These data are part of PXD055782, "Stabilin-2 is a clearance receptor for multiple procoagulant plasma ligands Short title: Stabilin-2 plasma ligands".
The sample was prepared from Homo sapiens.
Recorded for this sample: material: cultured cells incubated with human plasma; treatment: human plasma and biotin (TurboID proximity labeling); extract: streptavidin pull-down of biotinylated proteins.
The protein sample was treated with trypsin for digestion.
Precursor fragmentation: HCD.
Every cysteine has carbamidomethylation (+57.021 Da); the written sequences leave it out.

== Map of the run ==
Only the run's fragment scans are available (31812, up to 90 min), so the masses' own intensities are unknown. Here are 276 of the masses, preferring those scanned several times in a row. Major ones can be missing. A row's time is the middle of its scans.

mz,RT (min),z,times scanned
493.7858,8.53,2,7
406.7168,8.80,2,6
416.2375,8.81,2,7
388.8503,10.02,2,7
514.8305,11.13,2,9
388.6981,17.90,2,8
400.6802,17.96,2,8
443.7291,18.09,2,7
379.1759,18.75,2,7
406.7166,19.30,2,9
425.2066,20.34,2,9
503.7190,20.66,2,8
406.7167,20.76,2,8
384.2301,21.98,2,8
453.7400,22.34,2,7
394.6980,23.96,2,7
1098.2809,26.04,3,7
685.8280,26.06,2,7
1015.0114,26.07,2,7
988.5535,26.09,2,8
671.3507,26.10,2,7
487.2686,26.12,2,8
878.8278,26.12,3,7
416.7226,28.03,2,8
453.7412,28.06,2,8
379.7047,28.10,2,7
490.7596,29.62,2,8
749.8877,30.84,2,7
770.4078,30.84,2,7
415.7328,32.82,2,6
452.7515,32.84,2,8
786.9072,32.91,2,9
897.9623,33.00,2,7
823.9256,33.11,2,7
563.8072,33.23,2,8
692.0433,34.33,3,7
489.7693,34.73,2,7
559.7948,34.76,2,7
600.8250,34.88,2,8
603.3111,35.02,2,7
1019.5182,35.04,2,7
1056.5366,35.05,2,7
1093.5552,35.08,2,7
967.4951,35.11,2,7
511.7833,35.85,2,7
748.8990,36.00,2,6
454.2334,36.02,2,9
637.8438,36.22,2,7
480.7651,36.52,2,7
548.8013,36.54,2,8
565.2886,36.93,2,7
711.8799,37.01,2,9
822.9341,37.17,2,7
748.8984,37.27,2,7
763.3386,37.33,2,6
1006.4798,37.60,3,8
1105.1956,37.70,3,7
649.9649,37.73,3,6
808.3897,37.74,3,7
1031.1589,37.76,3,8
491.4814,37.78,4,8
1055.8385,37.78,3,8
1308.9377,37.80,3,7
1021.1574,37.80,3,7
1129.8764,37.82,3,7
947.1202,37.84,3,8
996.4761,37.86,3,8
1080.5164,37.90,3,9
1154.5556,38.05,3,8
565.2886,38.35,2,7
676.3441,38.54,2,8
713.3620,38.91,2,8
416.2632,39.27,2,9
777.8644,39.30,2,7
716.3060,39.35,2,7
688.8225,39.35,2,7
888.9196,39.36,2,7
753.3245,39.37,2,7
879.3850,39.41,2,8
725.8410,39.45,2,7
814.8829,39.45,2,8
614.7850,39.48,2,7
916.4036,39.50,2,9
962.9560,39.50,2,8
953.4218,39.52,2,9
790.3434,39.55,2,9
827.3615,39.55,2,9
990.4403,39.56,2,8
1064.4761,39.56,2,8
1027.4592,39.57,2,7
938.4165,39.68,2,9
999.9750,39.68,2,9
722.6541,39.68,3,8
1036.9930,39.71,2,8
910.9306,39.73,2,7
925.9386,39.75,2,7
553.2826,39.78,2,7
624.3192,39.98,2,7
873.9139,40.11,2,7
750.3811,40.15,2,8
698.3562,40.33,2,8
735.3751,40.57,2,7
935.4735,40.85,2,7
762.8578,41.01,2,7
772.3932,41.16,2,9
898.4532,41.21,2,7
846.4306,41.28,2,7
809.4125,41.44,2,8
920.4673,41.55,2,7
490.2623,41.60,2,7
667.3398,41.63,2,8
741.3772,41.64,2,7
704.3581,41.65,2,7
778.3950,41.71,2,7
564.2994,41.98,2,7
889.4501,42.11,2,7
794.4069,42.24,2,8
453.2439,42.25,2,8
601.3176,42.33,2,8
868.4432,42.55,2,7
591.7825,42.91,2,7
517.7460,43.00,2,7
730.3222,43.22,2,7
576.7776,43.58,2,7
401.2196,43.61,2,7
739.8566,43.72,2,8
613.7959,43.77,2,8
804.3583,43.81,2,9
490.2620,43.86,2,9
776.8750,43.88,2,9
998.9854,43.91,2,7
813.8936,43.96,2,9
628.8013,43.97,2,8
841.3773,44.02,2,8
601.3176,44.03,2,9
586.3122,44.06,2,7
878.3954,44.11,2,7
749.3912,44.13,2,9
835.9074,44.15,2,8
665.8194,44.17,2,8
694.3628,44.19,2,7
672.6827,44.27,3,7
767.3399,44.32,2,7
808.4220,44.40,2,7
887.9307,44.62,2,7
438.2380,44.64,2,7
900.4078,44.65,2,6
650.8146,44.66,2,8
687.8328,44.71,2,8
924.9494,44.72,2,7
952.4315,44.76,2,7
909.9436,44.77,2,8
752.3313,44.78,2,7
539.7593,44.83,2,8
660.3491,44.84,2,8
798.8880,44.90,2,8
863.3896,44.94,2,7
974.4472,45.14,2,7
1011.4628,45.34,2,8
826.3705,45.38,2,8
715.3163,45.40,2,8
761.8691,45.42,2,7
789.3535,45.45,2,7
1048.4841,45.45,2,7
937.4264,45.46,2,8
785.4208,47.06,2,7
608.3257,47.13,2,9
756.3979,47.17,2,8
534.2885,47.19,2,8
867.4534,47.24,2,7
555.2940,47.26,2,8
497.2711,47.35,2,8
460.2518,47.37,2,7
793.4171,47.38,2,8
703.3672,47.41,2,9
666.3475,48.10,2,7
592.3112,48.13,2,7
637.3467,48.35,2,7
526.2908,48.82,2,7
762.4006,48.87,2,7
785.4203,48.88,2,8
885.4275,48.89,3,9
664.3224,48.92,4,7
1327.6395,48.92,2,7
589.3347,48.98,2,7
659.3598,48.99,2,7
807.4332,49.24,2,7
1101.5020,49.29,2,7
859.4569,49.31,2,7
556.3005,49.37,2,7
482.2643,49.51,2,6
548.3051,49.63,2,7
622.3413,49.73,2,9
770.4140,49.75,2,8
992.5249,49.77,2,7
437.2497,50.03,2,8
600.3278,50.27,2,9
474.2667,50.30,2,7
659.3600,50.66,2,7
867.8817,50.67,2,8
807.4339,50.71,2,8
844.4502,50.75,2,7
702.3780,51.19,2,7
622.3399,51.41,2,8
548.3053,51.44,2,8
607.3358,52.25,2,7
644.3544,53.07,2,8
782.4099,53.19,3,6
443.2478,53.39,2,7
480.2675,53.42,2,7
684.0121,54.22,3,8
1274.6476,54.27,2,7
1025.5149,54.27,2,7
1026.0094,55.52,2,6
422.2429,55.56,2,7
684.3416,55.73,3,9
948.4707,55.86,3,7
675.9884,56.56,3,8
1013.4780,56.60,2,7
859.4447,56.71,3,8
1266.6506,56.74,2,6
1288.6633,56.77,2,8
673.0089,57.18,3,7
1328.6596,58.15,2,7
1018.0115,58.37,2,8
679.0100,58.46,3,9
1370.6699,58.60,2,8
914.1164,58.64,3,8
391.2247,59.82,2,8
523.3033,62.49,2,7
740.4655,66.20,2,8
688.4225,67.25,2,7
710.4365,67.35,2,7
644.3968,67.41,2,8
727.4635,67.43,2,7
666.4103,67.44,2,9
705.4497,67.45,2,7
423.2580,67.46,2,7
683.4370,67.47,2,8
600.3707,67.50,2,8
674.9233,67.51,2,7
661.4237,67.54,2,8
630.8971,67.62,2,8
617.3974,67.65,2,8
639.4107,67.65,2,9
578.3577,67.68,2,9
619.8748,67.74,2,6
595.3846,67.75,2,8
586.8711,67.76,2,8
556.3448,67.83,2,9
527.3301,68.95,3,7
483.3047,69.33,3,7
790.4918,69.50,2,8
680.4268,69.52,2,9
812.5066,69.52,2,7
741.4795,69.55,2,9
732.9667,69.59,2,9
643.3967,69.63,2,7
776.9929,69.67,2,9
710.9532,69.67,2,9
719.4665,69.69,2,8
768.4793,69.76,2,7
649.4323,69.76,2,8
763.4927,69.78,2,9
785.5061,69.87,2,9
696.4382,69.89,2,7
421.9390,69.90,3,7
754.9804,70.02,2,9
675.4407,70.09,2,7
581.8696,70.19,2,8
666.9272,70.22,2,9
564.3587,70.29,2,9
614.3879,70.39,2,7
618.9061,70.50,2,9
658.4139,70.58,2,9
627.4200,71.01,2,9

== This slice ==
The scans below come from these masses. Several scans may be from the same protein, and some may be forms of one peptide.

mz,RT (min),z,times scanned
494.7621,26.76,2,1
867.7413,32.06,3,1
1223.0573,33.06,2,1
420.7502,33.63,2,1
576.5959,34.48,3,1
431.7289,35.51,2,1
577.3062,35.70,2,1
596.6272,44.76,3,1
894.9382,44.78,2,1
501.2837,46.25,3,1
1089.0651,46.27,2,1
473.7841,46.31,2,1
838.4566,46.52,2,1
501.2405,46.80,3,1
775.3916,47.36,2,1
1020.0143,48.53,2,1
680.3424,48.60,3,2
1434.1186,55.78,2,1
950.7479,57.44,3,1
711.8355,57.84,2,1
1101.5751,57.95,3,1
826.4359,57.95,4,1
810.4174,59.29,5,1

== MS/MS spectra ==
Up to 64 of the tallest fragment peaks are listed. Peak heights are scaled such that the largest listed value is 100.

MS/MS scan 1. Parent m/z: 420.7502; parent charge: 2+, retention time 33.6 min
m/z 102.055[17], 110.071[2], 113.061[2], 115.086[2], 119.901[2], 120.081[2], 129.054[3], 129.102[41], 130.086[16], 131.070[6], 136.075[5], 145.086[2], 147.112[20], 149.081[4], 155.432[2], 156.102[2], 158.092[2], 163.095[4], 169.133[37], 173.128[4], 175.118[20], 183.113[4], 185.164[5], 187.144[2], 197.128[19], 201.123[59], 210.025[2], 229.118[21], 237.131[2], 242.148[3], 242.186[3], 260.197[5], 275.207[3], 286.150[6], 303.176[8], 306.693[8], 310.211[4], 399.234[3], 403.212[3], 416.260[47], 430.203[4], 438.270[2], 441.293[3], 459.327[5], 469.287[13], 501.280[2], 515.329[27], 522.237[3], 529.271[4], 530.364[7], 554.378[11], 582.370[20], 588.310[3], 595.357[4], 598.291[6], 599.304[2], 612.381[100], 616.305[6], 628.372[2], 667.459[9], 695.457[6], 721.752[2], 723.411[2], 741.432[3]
Peptide call: VEPVIQR (very high)
Source protein: DBH-like monooxygenase protein 1 (MOXD1, Q6UVY6)
Explained peaks: imm(E) = 102.055, y1-NH3 = 158.092, internal PV-CO = 169.133, y1 = 175.118, internal PV = 197.128, a2 = 201.123, b2 = 229.118, internal IQ = 242.148, y2-NH3 = 286.150, y2 = 303.176, y5++ = 306.693, internal PVI = 310.211, y3-NH3 = 399.234, y3 = 416.260, internal PVIQ = 438.270, y4 = 515.329, y5-NH3 = 595.357, y5 = 612.381, y6-H2O = 723.411
Further peaks fit a co-eluting peptide: ERSGVSLAALKK (3+, m/z 420.25): y1 = 147.112, y2 = 275.207, b4 = 430.203, y4 = 459.327, b5 = 529.271, y5 = 530.364, b6 = 616.305

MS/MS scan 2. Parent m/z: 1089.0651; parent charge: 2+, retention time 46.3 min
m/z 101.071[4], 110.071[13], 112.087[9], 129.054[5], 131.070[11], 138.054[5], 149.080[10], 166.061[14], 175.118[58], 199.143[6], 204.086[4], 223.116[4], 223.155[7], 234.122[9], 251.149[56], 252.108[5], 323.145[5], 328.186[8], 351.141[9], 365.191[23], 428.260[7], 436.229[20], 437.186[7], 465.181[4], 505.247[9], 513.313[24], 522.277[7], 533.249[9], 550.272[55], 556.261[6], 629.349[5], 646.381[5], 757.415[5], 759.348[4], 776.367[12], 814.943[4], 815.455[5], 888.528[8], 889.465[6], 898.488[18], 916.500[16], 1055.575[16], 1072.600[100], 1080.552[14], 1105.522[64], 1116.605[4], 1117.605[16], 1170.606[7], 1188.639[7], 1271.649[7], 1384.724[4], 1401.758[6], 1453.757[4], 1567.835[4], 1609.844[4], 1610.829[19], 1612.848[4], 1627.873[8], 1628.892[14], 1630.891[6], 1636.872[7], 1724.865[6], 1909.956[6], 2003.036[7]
Peptide call: IHNANPELTDGQIQAMLRR (very high)
Source protein: Acetyl-CoA carboxylase 1 (ACACA, Q13085)
Explained peaks: imm(Q) = 101.071, imm(H) = 110.071, imm(R-NH3) = 112.087, y1 = 175.118, a2 = 223.155, b2 = 251.149, internal HN = 252.108, internal HNA = 323.145, b3 = 365.191, b4 = 436.229, internal HNAN = 437.186, a5 = 522.277, b5-NH3 = 533.249, b5 = 550.272, internal PELTD = 556.261, y5-NH3 = 629.349, y5 = 646.381, y6-NH3 = 757.415, b7 = 776.367, y9-NH3 = 1055.575, y9 = 1072.600, parent-NH3++ = 1080.552, b10 = 1105.522, y10-NH3 = 1170.606, y11-NH3 = 1271.649, y12-NH3 = 1384.724, y12 = 1401.758, y14-H2O = 1609.844, y14-NH3 = 1610.829, y15-NH3 = 1724.865, y17-NH3 = 1909.956

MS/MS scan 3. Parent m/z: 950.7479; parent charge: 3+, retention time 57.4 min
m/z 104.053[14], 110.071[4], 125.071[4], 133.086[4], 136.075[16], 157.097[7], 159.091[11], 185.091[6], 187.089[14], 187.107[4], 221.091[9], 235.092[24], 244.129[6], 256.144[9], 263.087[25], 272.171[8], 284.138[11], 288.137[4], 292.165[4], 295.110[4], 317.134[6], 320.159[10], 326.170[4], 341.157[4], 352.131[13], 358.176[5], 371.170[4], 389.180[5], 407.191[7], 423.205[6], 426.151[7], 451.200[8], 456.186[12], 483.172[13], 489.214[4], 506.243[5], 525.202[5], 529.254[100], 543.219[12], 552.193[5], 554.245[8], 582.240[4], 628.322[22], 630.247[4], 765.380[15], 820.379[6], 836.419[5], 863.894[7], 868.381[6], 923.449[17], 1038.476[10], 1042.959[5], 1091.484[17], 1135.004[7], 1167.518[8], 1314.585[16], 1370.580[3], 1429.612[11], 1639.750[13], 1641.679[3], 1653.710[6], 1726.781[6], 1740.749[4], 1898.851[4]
Peptide call: MMYGVSPWGDSPIDFEDSAHVPCPR (very high)
Source protein: Acetyl-CoA carboxylase 1 (ACACA, Q13085)
Explained peaks: imm(M) = 104.053, imm(H) = 110.071, imm(Y) = 136.075, internal GV = 157.097, imm(W) = 159.091, internal SP = 185.091, internal VS = 187.107, internal YG = 221.091, a2 = 235.092, internal GVS = 244.129, internal PW-CO = 256.144, b2 = 263.087, y2 = 272.171, internal PW = 284.138, internal MY = 295.110, internal YGV = 320.159, internal PID = 326.170, internal MYG = 352.131, internal SPW = 371.170, internal YGVS = 407.191, b3 = 426.151, internal MYGV = 451.200, internal PWGD = 456.186, b4 = 483.172, y4 = 529.254, internal PWGDS = 543.219, a5 = 554.245, b5 = 582.240, y5 = 628.322, y6 = 765.380, y14++ = 820.379, y7 = 836.419, y15++ = 863.894, y8 = 923.449, y9 = 1038.476, y18++ = 1042.959, y19++ = 1091.484, y20++ = 1135.004, y10 = 1167.518, y11 = 1314.585, y12 = 1429.612, y14 = 1639.750, y15 = 1726.781

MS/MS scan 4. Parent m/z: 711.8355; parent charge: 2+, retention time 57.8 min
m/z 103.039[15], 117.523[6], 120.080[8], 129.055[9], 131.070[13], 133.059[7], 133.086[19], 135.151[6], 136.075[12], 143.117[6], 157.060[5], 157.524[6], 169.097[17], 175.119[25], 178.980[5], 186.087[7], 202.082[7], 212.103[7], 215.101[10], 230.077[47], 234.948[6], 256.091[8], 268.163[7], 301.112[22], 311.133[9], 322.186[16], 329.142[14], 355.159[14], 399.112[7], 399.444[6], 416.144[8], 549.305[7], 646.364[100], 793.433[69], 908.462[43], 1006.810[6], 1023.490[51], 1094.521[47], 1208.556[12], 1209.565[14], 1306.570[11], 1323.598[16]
Peptide call: VN[Deamidated]NADDFPNLFR (high)
Source protein: Acetyl-CoA carboxylase 1 (ACACA, Q13085)
Explained peaks: imm(F) = 120.080, y1 = 175.119, internal NA = 186.087, internal N[Deamidated]N-CO = 202.082, internal PN = 212.103, b2 = 215.101, internal N[Deamidated]N = 230.077, internal N[Deamidated]NA = 301.112, b3-H2O = 311.133, y2 = 322.186, b3 = 329.142, y4 = 549.305, y5 = 646.364, y6 = 793.433, y7 = 908.462, y8 = 1023.490, y9 = 1094.521, y10 = 1208.556, y10 13C = 1209.565, y11-NH3 = 1306.570, y11 = 1323.598

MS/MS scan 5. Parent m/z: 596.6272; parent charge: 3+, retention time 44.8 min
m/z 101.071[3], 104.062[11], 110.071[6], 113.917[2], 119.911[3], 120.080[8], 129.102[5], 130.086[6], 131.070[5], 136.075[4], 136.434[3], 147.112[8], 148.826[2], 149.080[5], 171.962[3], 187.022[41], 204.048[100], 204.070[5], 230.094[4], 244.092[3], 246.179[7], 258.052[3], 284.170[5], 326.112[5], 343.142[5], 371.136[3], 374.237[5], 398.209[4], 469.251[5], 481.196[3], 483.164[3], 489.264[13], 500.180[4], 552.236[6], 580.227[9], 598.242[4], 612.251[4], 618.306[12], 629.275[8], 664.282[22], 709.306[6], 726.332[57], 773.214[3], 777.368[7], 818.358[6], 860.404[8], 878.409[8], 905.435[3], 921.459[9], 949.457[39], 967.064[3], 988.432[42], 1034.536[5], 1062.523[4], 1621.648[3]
Peptide call: MRNFDLTAIPCANHK (very high)
Source protein: Acetyl-CoA carboxylase 1 (ACACA, Q13085)
Explained peaks: imm(H) = 110.071, imm(F) = 120.080, y1-H2O = 129.102, y1-NH3 = 130.086, y1 = 147.112, y2 = 284.170, y3 = 398.209, y4 = 469.251, internal PCANH = 580.227, y5-NH3 = 612.251, y5 = 629.275, b5 = 664.282, y6-NH3 = 709.306, y6 = 726.332, b6 = 777.368, b7-H2O = 860.404, b7 = 878.409, a8 = 921.459, b8 = 949.457, a9 = 1034.536, b9 = 1062.523

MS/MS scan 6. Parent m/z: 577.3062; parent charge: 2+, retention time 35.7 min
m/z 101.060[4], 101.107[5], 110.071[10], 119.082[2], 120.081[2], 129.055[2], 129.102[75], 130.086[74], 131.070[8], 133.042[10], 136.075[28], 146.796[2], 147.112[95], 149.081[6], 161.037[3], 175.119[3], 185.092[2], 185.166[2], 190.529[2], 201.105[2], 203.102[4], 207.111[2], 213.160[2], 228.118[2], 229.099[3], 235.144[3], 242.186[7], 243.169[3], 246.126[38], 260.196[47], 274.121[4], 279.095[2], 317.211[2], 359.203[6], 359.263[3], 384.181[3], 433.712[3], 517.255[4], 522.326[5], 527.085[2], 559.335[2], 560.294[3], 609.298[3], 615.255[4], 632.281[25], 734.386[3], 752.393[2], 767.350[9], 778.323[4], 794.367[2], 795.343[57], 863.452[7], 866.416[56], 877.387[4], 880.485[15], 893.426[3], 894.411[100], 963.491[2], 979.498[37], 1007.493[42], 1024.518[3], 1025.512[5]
Peptide call: CISRDYVLK (very high)
Source protein: Acetyl-CoA carboxylase 1 (ACACA, Q13085)
Explained peaks: imm(K) = 101.107, y1-H2O = 129.102, y1-NH3 = 130.086, a1 = 133.042, imm(Y) = 136.075, y1 = 147.112, internal VL-CO = 185.166, internal VL = 213.160, y2-H2O = 242.186, y2-NH3 = 243.169, a2 = 246.126, y2 = 260.196, b2 = 274.121, internal DY = 279.095, y3 = 359.263, b4 = 517.255, y4 = 522.326, b5-NH3 = 615.255, b5 = 632.281, a6 = 767.350, b6-NH3 = 778.323, b6 = 795.343, y7-NH3 = 863.452, a7 = 866.416, b7-NH3 = 877.387, y7 = 880.485, b7 = 894.411, a8 = 979.498, b8 = 1007.493

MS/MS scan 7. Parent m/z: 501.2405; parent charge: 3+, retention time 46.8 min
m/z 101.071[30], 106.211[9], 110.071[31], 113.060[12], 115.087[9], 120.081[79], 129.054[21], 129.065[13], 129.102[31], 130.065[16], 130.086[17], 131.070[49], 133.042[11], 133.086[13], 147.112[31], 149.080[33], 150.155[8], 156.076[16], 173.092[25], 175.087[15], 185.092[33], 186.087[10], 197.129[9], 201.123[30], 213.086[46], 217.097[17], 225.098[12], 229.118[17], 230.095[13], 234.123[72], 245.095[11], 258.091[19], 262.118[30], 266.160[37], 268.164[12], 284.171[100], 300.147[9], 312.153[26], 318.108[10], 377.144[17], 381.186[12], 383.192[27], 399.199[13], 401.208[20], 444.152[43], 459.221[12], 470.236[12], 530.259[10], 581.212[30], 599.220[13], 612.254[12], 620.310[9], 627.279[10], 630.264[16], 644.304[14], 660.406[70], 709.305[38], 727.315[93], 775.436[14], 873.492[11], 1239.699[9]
Peptide call: NFDLTAIPCAN[Deamidated]HK (very high)
Source protein: Acetyl-CoA carboxylase 1 (ACACA, Q13085)
Explained peaks: imm(H) = 110.071, imm(F) = 120.081, y1-H2O = 129.102, y1-NH3 = 130.086, imm(C(cam)) = 133.042, y1 = 147.112, a2 = 234.123, b2-NH3 = 245.095, b2 = 262.118, y2-H2O = 266.160, y2 = 284.171, b3 = 377.144, y3-H2O = 381.186, y3 = 399.199, internal PCAN[Deamidated] = 444.152, y4 = 470.236, internal PCAN[Deamidated]H = 581.212, y5 = 630.264, b6-H2O = 644.304, y6 = 727.315

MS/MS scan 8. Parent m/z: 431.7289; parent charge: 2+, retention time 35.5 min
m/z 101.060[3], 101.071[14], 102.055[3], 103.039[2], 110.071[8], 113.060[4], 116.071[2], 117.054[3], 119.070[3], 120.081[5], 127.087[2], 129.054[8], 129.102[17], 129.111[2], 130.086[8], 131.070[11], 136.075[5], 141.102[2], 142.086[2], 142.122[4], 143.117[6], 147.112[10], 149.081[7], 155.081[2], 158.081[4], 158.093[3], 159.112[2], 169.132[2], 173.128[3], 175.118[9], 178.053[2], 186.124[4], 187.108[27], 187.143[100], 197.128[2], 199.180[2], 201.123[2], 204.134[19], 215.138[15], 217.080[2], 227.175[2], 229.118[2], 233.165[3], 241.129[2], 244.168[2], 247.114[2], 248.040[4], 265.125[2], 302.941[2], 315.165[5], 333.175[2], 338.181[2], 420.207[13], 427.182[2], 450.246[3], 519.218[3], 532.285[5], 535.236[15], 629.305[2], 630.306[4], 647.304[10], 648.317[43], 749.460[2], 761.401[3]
Peptide call: TLLDSEGK (very high)
Source protein: DBH-like monooxygenase protein 1 (MOXD1, Q6UVY6)
Explained peaks: imm(E) = 102.055, y1-H2O = 129.102, y1-NH3 = 130.086, y1 = 147.112, y2-H2O = 186.124, y2-NH3 = 187.108, a2 = 187.143, b2-H2O = 197.128, internal LL-CO = 199.180, internal LD-CO = 201.123, y2 = 204.134, b2 = 215.138, internal SE = 217.080, internal LL = 227.175, internal LD = 229.118, y3-H2O = 315.165, y3 = 333.175, y4 = 420.207, y5 = 535.236, y6-H2O = 630.306, y6 = 648.317, y7 = 761.401

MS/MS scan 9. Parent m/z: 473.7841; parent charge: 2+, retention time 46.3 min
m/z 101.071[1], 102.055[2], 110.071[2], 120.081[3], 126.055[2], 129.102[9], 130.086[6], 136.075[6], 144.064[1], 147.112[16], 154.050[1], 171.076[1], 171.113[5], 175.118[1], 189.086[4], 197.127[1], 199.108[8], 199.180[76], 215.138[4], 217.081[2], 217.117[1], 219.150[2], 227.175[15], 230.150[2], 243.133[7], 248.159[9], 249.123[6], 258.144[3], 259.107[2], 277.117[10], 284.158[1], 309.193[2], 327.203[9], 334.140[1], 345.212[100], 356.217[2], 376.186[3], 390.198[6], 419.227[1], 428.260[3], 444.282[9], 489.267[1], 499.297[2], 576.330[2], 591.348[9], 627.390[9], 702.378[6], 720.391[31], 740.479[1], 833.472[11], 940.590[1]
Peptide call: IIEFVPTK (very high)
Source protein: Acetyl-CoA carboxylase 1 (ACACA, Q13085)
Explained peaks: imm(E) = 102.055, imm(F) = 120.081, y1-H2O = 129.102, y1-NH3 = 130.086, y1 = 147.112, internal PT-CO = 171.113, internal VP = 197.127, internal PT = 199.108, a2 = 199.180, internal IE-CO = 215.138, b2 = 227.175, y2-H2O = 230.150, internal IE = 243.133, y2 = 248.159, internal EF-CO = 249.123, internal EF-H2O = 259.107, internal EF = 277.117, y3-H2O = 327.203, y3 = 345.212, b3 = 356.217, internal EFV = 376.186, internal IEF = 390.198, y4 = 444.282, internal IEFV = 489.267, y5 = 591.348, y6-H2O = 702.378, y6 = 720.391, y7 = 833.472

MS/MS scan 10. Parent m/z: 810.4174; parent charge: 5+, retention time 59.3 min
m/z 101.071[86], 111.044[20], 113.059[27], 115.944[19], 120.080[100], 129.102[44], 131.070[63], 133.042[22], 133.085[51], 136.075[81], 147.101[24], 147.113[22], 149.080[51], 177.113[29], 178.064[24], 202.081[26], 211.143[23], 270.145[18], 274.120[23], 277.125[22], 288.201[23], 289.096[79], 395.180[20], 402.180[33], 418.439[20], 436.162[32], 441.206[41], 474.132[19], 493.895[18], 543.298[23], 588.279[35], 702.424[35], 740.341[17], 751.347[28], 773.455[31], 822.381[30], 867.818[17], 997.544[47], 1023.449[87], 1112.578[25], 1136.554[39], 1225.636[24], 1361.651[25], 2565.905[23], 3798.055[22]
Peptide call: KEMAQYASNITSVLCQFPSQQIANILDSHAATLNRK (high)
Source protein: Acetyl-CoA carboxylase 1 (ACACA, Q13085)
Explained peaks: imm(Q) = 101.071, imm(F) = 120.080, y1-H2O = 129.102, imm(C(cam)) = 133.042, imm(Y) = 136.075, y1 = 147.113, internal LCQ = 402.180, internal CQF = 436.162, internal PSQQ = 441.206, b5 = 588.279, y6 = 702.424, b6 = 751.347, y7 = 773.455, b7 = 822.381, y9 = 997.544, b9 = 1023.449, y10 = 1112.578, b10 = 1136.554

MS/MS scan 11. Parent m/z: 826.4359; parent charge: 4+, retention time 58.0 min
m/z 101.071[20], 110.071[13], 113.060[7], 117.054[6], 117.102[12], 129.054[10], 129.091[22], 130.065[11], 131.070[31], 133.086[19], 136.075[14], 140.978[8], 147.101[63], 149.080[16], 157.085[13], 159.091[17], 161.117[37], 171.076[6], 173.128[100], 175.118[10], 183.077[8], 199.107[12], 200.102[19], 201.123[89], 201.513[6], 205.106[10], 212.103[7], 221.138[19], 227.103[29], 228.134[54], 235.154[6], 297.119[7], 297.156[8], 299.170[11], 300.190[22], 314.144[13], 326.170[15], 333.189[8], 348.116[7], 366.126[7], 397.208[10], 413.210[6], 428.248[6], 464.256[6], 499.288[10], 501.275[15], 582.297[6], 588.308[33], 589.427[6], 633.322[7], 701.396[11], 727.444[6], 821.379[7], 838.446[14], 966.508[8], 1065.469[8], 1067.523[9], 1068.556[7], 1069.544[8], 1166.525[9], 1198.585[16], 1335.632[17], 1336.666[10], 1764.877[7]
Peptide call: QIRSLVQANPEVAMDSIIHMTQHISPTQR at M+2 (high)
Source protein: Acetyl-CoA carboxylase 1 (ACACA, Q13085)
Explained peaks: a1 = 101.071, imm(H) = 110.071, y1 = 175.118, y4 = 501.275, y5 = 588.308, y6 = 701.396, y7 = 838.446, y8 = 966.508, y10 = 1198.585, y11 = 1335.632

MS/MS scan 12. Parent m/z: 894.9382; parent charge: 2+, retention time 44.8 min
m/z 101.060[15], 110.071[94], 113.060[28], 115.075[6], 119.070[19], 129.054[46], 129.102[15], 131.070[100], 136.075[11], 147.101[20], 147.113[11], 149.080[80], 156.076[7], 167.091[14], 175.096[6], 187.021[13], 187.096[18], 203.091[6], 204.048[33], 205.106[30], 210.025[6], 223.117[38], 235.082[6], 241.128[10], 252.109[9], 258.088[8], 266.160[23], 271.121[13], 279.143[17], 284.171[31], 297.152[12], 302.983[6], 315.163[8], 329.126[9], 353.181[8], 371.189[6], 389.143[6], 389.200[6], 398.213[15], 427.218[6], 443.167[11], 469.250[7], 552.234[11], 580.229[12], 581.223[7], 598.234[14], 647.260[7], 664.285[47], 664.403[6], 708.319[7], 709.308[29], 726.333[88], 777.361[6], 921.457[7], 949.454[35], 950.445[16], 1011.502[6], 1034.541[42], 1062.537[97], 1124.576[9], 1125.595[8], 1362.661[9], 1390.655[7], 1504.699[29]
Peptide call: MRNFDLTAIPCANHK at M+1 (very high)
Source protein: Acetyl-CoA carboxylase 1 (ACACA, Q13085)
Explained peaks: imm(H) = 110.071, y1-H2O = 129.102, y1 = 147.113, y2-H2O = 266.160, b2-NH3 = 271.121, y2 = 284.171, internal PCA = 329.126, y3 = 398.213, internal PCAN = 443.167, y4 = 469.250, internal PCANH = 580.229, b5-NH3 = 647.260, b5 = 664.285, y6-NH3 = 709.308, y6 = 726.333, b6 = 777.361, a8 = 921.457, b8 = 949.454, y9 = 1011.502, a9 = 1034.541, b9 = 1062.537, y10 = 1124.576, a12 = 1362.661, b12 = 1390.655, b13 = 1504.699

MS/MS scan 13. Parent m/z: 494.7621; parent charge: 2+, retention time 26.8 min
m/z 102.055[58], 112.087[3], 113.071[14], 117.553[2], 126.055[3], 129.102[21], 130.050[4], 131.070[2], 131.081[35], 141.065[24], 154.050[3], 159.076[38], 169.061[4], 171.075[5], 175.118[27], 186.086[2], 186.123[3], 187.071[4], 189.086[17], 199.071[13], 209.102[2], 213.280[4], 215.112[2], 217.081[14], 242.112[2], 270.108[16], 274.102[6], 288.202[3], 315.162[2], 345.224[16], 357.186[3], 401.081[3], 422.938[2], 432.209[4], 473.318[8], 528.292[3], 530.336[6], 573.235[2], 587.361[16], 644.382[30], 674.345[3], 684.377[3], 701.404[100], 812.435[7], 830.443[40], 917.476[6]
Peptide call: ASEGGGGKGIR (very high)
Source protein: Acetyl-CoA carboxylase 1 (ACACA, Q13085) (or a close relative)
Explained peaks: imm(E) = 102.055, imm(R-NH3) = 112.087, a2 = 131.081, b2-H2O = 141.065, b2 = 159.076, internal EG-H2O = 169.061, y1 = 175.118, internal GK = 186.123, internal EG = 187.071, internal SE-CO = 189.086, internal SE-H2O = 199.071, internal SE = 217.081, b3-H2O = 270.108, internal SEG = 274.102, y2 = 288.202, y3 = 345.224, y4 = 473.318, y5 = 530.336, y6 = 587.361, y7 = 644.382, y8-NH3 = 684.377, y8 = 701.404, y9-H2O = 812.435, y9 = 830.443, y10 = 917.476

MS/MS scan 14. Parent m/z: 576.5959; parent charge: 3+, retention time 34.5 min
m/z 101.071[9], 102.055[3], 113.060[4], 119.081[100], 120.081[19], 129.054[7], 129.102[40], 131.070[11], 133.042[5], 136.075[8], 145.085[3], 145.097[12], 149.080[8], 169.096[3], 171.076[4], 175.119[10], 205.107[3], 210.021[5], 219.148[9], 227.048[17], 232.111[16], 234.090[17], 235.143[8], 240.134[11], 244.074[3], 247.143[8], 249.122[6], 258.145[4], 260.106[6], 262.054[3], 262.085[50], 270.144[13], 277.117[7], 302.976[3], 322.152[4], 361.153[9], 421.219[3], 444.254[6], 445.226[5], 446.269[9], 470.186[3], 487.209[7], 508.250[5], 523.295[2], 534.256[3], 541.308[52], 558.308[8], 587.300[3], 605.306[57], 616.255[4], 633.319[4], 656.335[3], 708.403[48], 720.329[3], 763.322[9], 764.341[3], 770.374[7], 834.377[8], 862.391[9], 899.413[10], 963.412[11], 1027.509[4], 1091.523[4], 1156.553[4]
Peptide call: TCVFEKENDPSVM[Oxidation]R (very high)
Source protein: Acetyl-CoA carboxylase 1 (ACACA, Q13085)
Explained peaks: imm(E) = 102.055, imm(F) = 120.081, imm(C(cam)) = 133.042, y1 = 175.119, a2 = 234.090, b2-H2O = 244.074, b2 = 262.085, y2 = 322.152, b3 = 361.153, y3 = 421.219, y4-CH4SO = 444.254, internal KEND = 487.209, y4 = 508.250, internal FEKE = 534.256, y5-CH4SO = 541.308, y5-H2O = 587.300, y5 = 605.306, y6-CH4SO = 656.335, y6 = 720.329, y7-CH4SO = 770.374, y7 = 834.377, y8-CH4SO = 899.413, y8 = 963.412, y9-CH4SO = 1027.509, y9 = 1091.523, y10-CH4SO = 1156.553

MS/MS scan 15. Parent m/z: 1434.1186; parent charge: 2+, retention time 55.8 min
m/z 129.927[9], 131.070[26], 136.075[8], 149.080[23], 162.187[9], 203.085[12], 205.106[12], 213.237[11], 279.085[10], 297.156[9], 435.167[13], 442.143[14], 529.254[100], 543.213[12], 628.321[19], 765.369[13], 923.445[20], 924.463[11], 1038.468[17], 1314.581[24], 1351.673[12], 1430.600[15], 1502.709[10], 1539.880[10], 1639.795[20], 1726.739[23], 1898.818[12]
Peptide call: M[Oxidation]MYGVSPWGDSPIDFEDSAHVPCPR at M+1 (low); or MM[Oxidation]YGVSPWGDSPIDFEDSAHVPCPR at M+1 (low)
The site of the modification is ambiguous.
Source protein: Acetyl-CoA carboxylase 1 (ACACA, Q13085)
Explained peaks (first sequence): imm(Y) = 136.075, b2 = 279.085, b4-CH4SO = 435.167, b3 = 442.143, y4 = 529.254, internal PWGDS = 543.213, y5 = 628.321, y6 = 765.369, y8 = 923.445, y9 = 1038.468, y11 = 1314.581, y17 = 1898.818

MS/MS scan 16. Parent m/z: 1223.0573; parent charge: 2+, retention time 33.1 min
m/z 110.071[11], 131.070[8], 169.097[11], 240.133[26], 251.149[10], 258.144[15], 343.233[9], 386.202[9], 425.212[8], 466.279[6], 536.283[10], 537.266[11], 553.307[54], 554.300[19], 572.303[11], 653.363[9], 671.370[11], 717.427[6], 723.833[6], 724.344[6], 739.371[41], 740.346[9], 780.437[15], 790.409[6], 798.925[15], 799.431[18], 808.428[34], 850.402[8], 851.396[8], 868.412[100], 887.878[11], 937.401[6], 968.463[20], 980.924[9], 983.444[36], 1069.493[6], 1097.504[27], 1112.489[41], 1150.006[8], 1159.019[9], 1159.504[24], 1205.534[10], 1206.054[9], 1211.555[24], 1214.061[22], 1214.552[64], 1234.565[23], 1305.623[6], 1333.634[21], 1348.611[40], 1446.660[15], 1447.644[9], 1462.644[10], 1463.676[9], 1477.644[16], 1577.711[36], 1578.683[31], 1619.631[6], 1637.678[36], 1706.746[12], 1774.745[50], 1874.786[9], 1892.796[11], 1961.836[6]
Peptide call: VSALNSVHCEHVEDEGESRYK (very high)
Source protein: Acetyl-CoA carboxylase 1 (ACACA, Q13085)
Explained peaks: imm(H) = 110.071, b2-H2O = 169.097, b3-H2O = 240.133, b3 = 258.144, internal SALN = 386.202, y3 = 466.279, y4-NH3 = 536.283, y4 = 553.307, b6-H2O = 554.300, b6 = 572.303, b7-H2O = 653.363, b7 = 671.370, y6 = 739.371, a8 = 780.437, b8-H2O = 790.409, b8 = 808.428, y7-H2O = 850.402, y7-NH3 = 851.396, y7 = 868.412, y14++ = 887.878, y15++ = 937.401, b9 = 968.463, y16++ = 980.924, y8 = 983.444, b10 = 1097.504, y9 = 1112.489, b20++ = 1150.006, y10 = 1211.555, parent-H2O++ = 1214.061, parent-NH3++ = 1214.552, b11 = 1234.565, b12 = 1333.634, y11 = 1348.611, y12 = 1477.644, b14 = 1577.711, y13 = 1637.678, b15 = 1706.746, y14 = 1774.745, b17-H2O = 1874.786, b17 = 1892.796, b18-H2O = 1961.836

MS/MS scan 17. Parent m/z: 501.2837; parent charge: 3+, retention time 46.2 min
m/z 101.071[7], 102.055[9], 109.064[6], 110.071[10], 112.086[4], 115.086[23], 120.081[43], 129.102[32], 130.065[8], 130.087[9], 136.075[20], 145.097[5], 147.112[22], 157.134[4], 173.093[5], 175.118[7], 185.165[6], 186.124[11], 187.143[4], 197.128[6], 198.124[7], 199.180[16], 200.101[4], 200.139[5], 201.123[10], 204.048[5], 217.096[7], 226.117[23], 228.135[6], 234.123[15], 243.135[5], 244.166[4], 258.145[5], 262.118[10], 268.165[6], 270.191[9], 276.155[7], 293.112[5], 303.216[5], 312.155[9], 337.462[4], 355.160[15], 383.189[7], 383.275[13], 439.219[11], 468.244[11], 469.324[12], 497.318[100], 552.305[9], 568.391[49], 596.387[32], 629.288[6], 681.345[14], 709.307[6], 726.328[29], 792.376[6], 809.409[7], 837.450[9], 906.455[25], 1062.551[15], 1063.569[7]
Peptide call: RILNVPQELYEK (very high)
Source protein: Acetyl-CoA carboxylase 1 (ACACA, Q13085)
Explained peaks: imm(Q) = 101.071, imm(E) = 102.055, imm(R-NH3) = 112.086, y1-H2O = 129.102, y1-NH3 = 130.087, imm(Y) = 136.075, y1 = 147.112, y2-H2O = 258.145, b2 = 270.191, y2 = 276.155, internal PQE = 355.160, b3 = 383.275, y3 = 439.219, internal PQEL = 468.244, a4 = 469.324, b4 = 497.318, y4 = 552.305, a5 = 568.391, b5 = 596.387, y5 = 681.345, y6-NH3 = 792.376, y6 = 809.409, y7 = 906.455

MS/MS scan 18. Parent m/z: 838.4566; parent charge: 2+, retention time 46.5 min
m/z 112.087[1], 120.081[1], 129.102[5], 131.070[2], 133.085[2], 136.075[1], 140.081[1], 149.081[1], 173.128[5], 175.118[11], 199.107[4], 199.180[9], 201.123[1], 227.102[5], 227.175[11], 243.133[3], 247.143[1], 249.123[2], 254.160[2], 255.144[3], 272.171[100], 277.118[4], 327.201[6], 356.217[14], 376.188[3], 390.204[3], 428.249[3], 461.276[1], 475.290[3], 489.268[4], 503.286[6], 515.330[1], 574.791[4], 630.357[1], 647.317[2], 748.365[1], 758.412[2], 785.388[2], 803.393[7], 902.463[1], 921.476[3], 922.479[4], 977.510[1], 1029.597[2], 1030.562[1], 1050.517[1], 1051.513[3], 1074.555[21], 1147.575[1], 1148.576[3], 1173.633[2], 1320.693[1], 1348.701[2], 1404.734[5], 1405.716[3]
Relative to scan 9, this peptide measures about 729.34 Da heavier. The peaks in common include that scan's b2 and b3. Shifted by that mass: that scan's y2 to 977.510 (y8 here), y3 to 1074.555 (y9 here), y4 to 1173.633 (y10 here), y5 to 1320.693 (y11 here).
Peptide call: IIEFVPTKTPYDPR (very high)
Source protein: Acetyl-CoA carboxylase 1 (ACACA, Q13085)
Explained peaks: imm(R-NH3) = 112.087, imm(F) = 120.081, imm(Y) = 136.075, y1 = 175.118, internal PT = 199.107, a2 = 199.180, b2 = 227.175, internal IE = 243.133, internal FV = 247.143, internal EF-CO = 249.123, y2-H2O = 254.160, y2-NH3 = 255.144, y2 = 272.171, internal EF = 277.118, internal PTK = 327.201, b3 = 356.217, internal EFV = 376.188, internal IEF = 390.204, internal PTKT = 428.249, a4 = 475.290, internal IEFV = 489.268, b4 = 503.286, y5 = 647.317, y6 = 748.365, y8 = 977.510, b9 = 1029.597, y9 = 1074.555, y10 = 1173.633, y11 = 1320.693, b12 = 1404.734

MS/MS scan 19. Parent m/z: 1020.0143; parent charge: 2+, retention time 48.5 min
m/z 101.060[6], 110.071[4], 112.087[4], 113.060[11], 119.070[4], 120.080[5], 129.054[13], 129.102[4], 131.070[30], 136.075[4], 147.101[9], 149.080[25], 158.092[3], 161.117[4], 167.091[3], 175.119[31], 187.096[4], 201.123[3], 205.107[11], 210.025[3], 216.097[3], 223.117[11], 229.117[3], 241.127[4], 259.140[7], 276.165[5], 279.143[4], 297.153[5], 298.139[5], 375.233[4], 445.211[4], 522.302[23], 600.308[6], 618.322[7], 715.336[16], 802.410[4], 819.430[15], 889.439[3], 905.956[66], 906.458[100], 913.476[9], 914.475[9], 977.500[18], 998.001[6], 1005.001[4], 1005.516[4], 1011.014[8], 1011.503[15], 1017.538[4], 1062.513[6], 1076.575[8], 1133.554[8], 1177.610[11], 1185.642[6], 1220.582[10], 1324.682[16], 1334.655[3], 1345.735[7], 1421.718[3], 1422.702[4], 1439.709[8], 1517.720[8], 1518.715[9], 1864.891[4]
Peptide call: IDSQRDFTVASPAEFVTR (very high)
Source protein: Acetyl-CoA carboxylase 1 (ACACA, Q13085)
Explained peaks: imm(R-NH3) = 112.087, imm(F) = 120.080, y1-NH3 = 158.092, y1 = 175.119, a2 = 201.123, internal SQ = 216.097, b2 = 229.117, y2-NH3 = 259.140, y2 = 276.165, b3-H2O = 298.139, y3 = 375.233, y4 = 522.302, b5 = 600.308, b6 = 715.336, y7-NH3 = 802.410, y7 = 819.430, y8-NH3 = 889.439, y16++ = 905.956, y8 = 906.458, y9 = 977.500, parent-H2O++ = 1011.014, parent-NH3++ = 1011.503, b9 = 1062.513, y10 = 1076.575, b10 = 1133.554, y11 = 1177.610, b11 = 1220.582, y12 = 1324.682, y13-H2O = 1421.718, y13-NH3 = 1422.702, y13 = 1439.709, b14 = 1517.720, b14 13C = 1518.715, b17 = 1864.891

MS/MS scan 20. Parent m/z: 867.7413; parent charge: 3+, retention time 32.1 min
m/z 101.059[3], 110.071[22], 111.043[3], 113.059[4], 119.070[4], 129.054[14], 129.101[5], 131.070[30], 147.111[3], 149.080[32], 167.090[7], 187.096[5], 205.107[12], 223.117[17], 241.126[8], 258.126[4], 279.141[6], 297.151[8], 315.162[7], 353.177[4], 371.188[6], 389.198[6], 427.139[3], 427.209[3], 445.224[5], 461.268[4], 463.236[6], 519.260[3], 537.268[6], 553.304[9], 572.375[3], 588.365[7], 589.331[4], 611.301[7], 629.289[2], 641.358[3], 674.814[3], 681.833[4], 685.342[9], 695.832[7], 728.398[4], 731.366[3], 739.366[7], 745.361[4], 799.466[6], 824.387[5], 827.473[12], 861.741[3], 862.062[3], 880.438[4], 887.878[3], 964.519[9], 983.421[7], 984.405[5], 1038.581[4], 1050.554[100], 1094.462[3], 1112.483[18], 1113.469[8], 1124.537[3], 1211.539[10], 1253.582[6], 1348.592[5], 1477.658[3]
Relative to scan 16, this peptide measures about 156.10 Da heavier. Shared peaks include scan 16's y4, y6, y9, y10, y11, y12 and y14++. Moved by the same mass: that scan's b6 to 728.398 (b7 here), b7 to 827.473 (b8 here), b8 to 964.519 (b9 here), b10 to 1253.582 (b11 here).
Peptide call: RVSALNSVHCEHVEDEGESRYK (high)
Source protein: Acetyl-CoA carboxylase 1 (ACACA, Q13085)
Explained peaks: imm(H) = 110.071, y1-H2O = 129.101, y1 = 147.111, internal LNS-H2O = 297.151, internal LNS = 315.162, internal HCE = 427.139, y4 = 553.304, b6 = 641.358, y11++ = 674.814, b12++ = 695.832, b7 = 728.398, y6 = 739.366, b13++ = 745.361, a8 = 799.466, b8 = 827.473, parent-H2O+++ = 861.741, parent-NH3+++ = 862.062, y14++ = 887.878, b9 = 964.519, y8 = 983.421, y9-H2O = 1094.462, y9 = 1112.483, b10 = 1124.537, y10 = 1211.539, b11 = 1253.582, y11 = 1348.592, y12 = 1477.658

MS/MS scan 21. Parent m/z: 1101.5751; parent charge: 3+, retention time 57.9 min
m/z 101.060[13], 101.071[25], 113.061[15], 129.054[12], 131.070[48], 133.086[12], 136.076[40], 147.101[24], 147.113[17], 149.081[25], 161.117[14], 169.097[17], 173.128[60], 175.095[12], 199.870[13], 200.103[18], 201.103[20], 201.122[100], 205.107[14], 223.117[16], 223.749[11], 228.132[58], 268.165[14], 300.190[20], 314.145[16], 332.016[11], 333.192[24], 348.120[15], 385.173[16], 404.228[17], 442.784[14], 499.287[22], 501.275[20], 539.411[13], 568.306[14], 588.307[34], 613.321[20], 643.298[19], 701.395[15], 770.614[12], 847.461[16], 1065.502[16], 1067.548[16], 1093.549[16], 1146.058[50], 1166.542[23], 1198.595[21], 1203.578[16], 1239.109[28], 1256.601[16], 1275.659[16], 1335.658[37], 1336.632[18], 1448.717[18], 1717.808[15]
Peptide call: QIRSLVQANPEVAMDSIIHMTQHISPTQR at M+2 (moderate); or QIRSLVQAN[Deamidated]PEVAMDSIIHMTQHISPTQR at M+1 (very low)
The extra dalton could be deamidation or an isotope peak.
Source protein: Acetyl-CoA carboxylase 1 (ACACA, Q13085)
Explained peaks (first sequence): a1 = 101.071, internal SLV = 300.190, internal QAN = 314.145, y3 = 404.228, y4 = 501.275, y5 = 588.307, y6 = 701.395, y9 = 1067.548, y20++ = 1146.058, y10 = 1198.595, y11 = 1335.658, y12 = 1448.717

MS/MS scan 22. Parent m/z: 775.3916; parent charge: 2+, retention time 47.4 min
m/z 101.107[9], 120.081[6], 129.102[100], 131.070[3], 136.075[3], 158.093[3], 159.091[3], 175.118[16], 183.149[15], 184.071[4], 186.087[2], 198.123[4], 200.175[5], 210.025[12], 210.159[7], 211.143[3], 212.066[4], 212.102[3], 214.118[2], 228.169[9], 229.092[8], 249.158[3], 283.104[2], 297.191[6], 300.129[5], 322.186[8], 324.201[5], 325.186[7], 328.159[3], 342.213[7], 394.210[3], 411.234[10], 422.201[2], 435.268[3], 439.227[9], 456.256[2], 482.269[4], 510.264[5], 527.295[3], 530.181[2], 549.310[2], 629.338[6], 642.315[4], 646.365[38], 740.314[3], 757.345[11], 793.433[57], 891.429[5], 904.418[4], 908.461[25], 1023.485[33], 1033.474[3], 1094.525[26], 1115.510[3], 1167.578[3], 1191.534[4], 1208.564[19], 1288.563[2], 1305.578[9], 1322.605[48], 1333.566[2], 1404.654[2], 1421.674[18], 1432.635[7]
Against scan 4, this peptide measures about 127.11 Da heavier. Shared peaks include that scan's y2, y4, y5, y6, y7, y8, y9 and y10. Moved by the same mass: scan 4's b2 to 342.213 (b3 here), b3 to 456.256 (b4 here).
Peptide call: KVNNADDFPNLFR (very high)
Source protein: Acetyl-CoA carboxylase 1 (ACACA, Q13085)
Explained peaks: a1 = 101.107, imm(F) = 120.081, y1-NH3 = 158.093, y1 = 175.118, internal NA = 186.087, a2 = 200.175, b2-H2O = 210.159, b2-NH3 = 211.143, internal PN = 212.102, internal VN = 214.118, b2 = 228.169, internal NN = 229.092, internal NNA = 300.129, y2 = 322.186, b3-H2O = 324.201, b3-NH3 = 325.186, internal VNN = 328.159, b3 = 342.213, y3 = 435.268, b4-NH3 = 439.227, b4 = 456.256, b5-NH3 = 510.264, b5 = 527.295, y4 = 549.310, y5-NH3 = 629.338, b6 = 642.315, y5 = 646.365, b7-NH3 = 740.314, b7 = 757.345, y6 = 793.433, y7-NH3 = 891.429, b8 = 904.418, y7 = 908.461, y8 = 1023.485, y9 = 1094.525, b10 = 1115.510, y10-NH3 = 1191.534, y10 = 1208.564, y11-NH3 = 1305.578, y11 = 1322.605, y12-NH3 = 1404.654, y12 = 1421.674

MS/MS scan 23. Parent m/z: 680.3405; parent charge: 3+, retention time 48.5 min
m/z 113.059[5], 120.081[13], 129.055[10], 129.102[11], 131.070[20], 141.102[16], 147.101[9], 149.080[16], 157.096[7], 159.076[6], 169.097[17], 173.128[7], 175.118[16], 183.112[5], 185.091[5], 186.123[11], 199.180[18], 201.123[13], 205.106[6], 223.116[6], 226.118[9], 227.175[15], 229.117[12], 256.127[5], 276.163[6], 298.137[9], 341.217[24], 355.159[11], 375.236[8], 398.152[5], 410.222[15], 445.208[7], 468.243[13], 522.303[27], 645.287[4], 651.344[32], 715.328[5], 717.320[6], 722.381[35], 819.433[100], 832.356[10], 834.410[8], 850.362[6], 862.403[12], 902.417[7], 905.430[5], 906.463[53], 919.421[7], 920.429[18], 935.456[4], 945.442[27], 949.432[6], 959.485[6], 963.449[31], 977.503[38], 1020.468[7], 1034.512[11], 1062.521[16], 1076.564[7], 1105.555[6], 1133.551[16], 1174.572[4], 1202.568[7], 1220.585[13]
The same neutral mass as scan 19, at another charge and at about the same time. Shared peaks include scan 19's y1, y2, y3, y4, y7, y8, y9 and y10.
Peptide call: IDSQRDFTVASPAEFVTR (high)
Source protein: Acetyl-CoA carboxylase 1 (ACACA, Q13085)
Explained peaks: imm(F) = 120.081, internal PA-CO = 141.102, internal SP-CO = 157.096, internal AS = 159.076, internal PA = 169.097, y1 = 175.118, internal SP = 185.091, a2 = 201.123, b2 = 229.117, internal ASP = 256.127, y2 = 276.163, b3-H2O = 298.137, y3 = 375.236, y7++ = 410.222, internal PAEF = 445.208, y4 = 522.303, y5 = 651.344, b6 = 715.328, y6 = 722.381, y7 = 819.433, a7 = 834.410, b7 = 862.403, y8 = 906.463, a8 = 935.456, b8-H2O = 945.442, y9-H2O = 959.485, b8 = 963.449, y9 = 977.503, b9 = 1062.521, y10 = 1076.564, a10 = 1105.555, b10 = 1133.551, b11-H2O = 1202.568, b11 = 1220.585

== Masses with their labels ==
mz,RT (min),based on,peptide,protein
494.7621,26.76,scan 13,ASEGGGGKGIR,ACACA (or a close relative)
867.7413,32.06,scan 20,RVSALNSVHCEHVEDEGESRYK,ACACA
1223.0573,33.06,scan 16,VSALNSVHCEHVEDEGESRYK,ACACA
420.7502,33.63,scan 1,VEPVIQR,MOXD1
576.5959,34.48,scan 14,TCVFEKENDPSVM[Oxidation]R,ACACA
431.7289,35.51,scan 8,TLLDSEGK,MOXD1
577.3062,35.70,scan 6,CISRDYVLK,ACACA
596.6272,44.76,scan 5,MRNFDLTAIPCANHK,ACACA
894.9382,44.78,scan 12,MRNFDLTAIPCANHK at M+1,ACACA
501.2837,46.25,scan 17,RILNVPQELYEK,ACACA
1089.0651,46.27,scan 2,IHNANPELTDGQIQAMLRR,ACACA
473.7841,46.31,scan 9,IIEFVPTK,ACACA
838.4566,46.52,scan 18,IIEFVPTKTPYDPR,ACACA
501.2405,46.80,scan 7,NFDLTAIPCAN[Deamidated]HK,ACACA
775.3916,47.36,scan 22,KVNNADDFPNLFR,ACACA
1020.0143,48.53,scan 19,IDSQRDFTVASPAEFVTR,ACACA
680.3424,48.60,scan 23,IDSQRDFTVASPAEFVTR,ACACA
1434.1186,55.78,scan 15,M[Oxidation]MYGVSPWGDSPIDFEDSAHVPCPR at M+1 (site uncertain),ACACA
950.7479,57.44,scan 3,MMYGVSPWGDSPIDFEDSAHVPCPR,ACACA
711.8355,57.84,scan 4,VN[Deamidated]NADDFPNLFR,ACACA
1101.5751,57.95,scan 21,QIRSLVQANPEVAMDSIIHMTQHISPTQR at M+2 (uncertain),ACACA
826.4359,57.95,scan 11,QIRSLVQANPEVAMDSIIHMTQHISPTQR at M+2,ACACA
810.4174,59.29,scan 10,KEMAQYASNITSVLCQFPSQQIANILDSHAATLNRK,ACACA

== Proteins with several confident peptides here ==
- Scans 1 and 8: 2 peptides of DBH-like monooxygenase protein 1 (MOXD1, Q6UVY6). These scans cover residues 29-36 and 222-228 of its 613 residues.
- Scans 2, 3, 4, 5, 6, 7, 9, 10, 11, 12, 13, 14, 15, 16, 17, 18, 19, 20, 21, 22 and 23: 17 peptides of Acetyl-CoA carboxylase 1 (ACACA, Q13085). These scans cover residues 94-111, 277-288, 312-335, 478-502, 742-755, 920-955, 1386-1400, 1760-1781, 1922-1935, 2232-2250 and 2294-2331 of its 2346 residues. 1 of the peptides could also come from a close relative.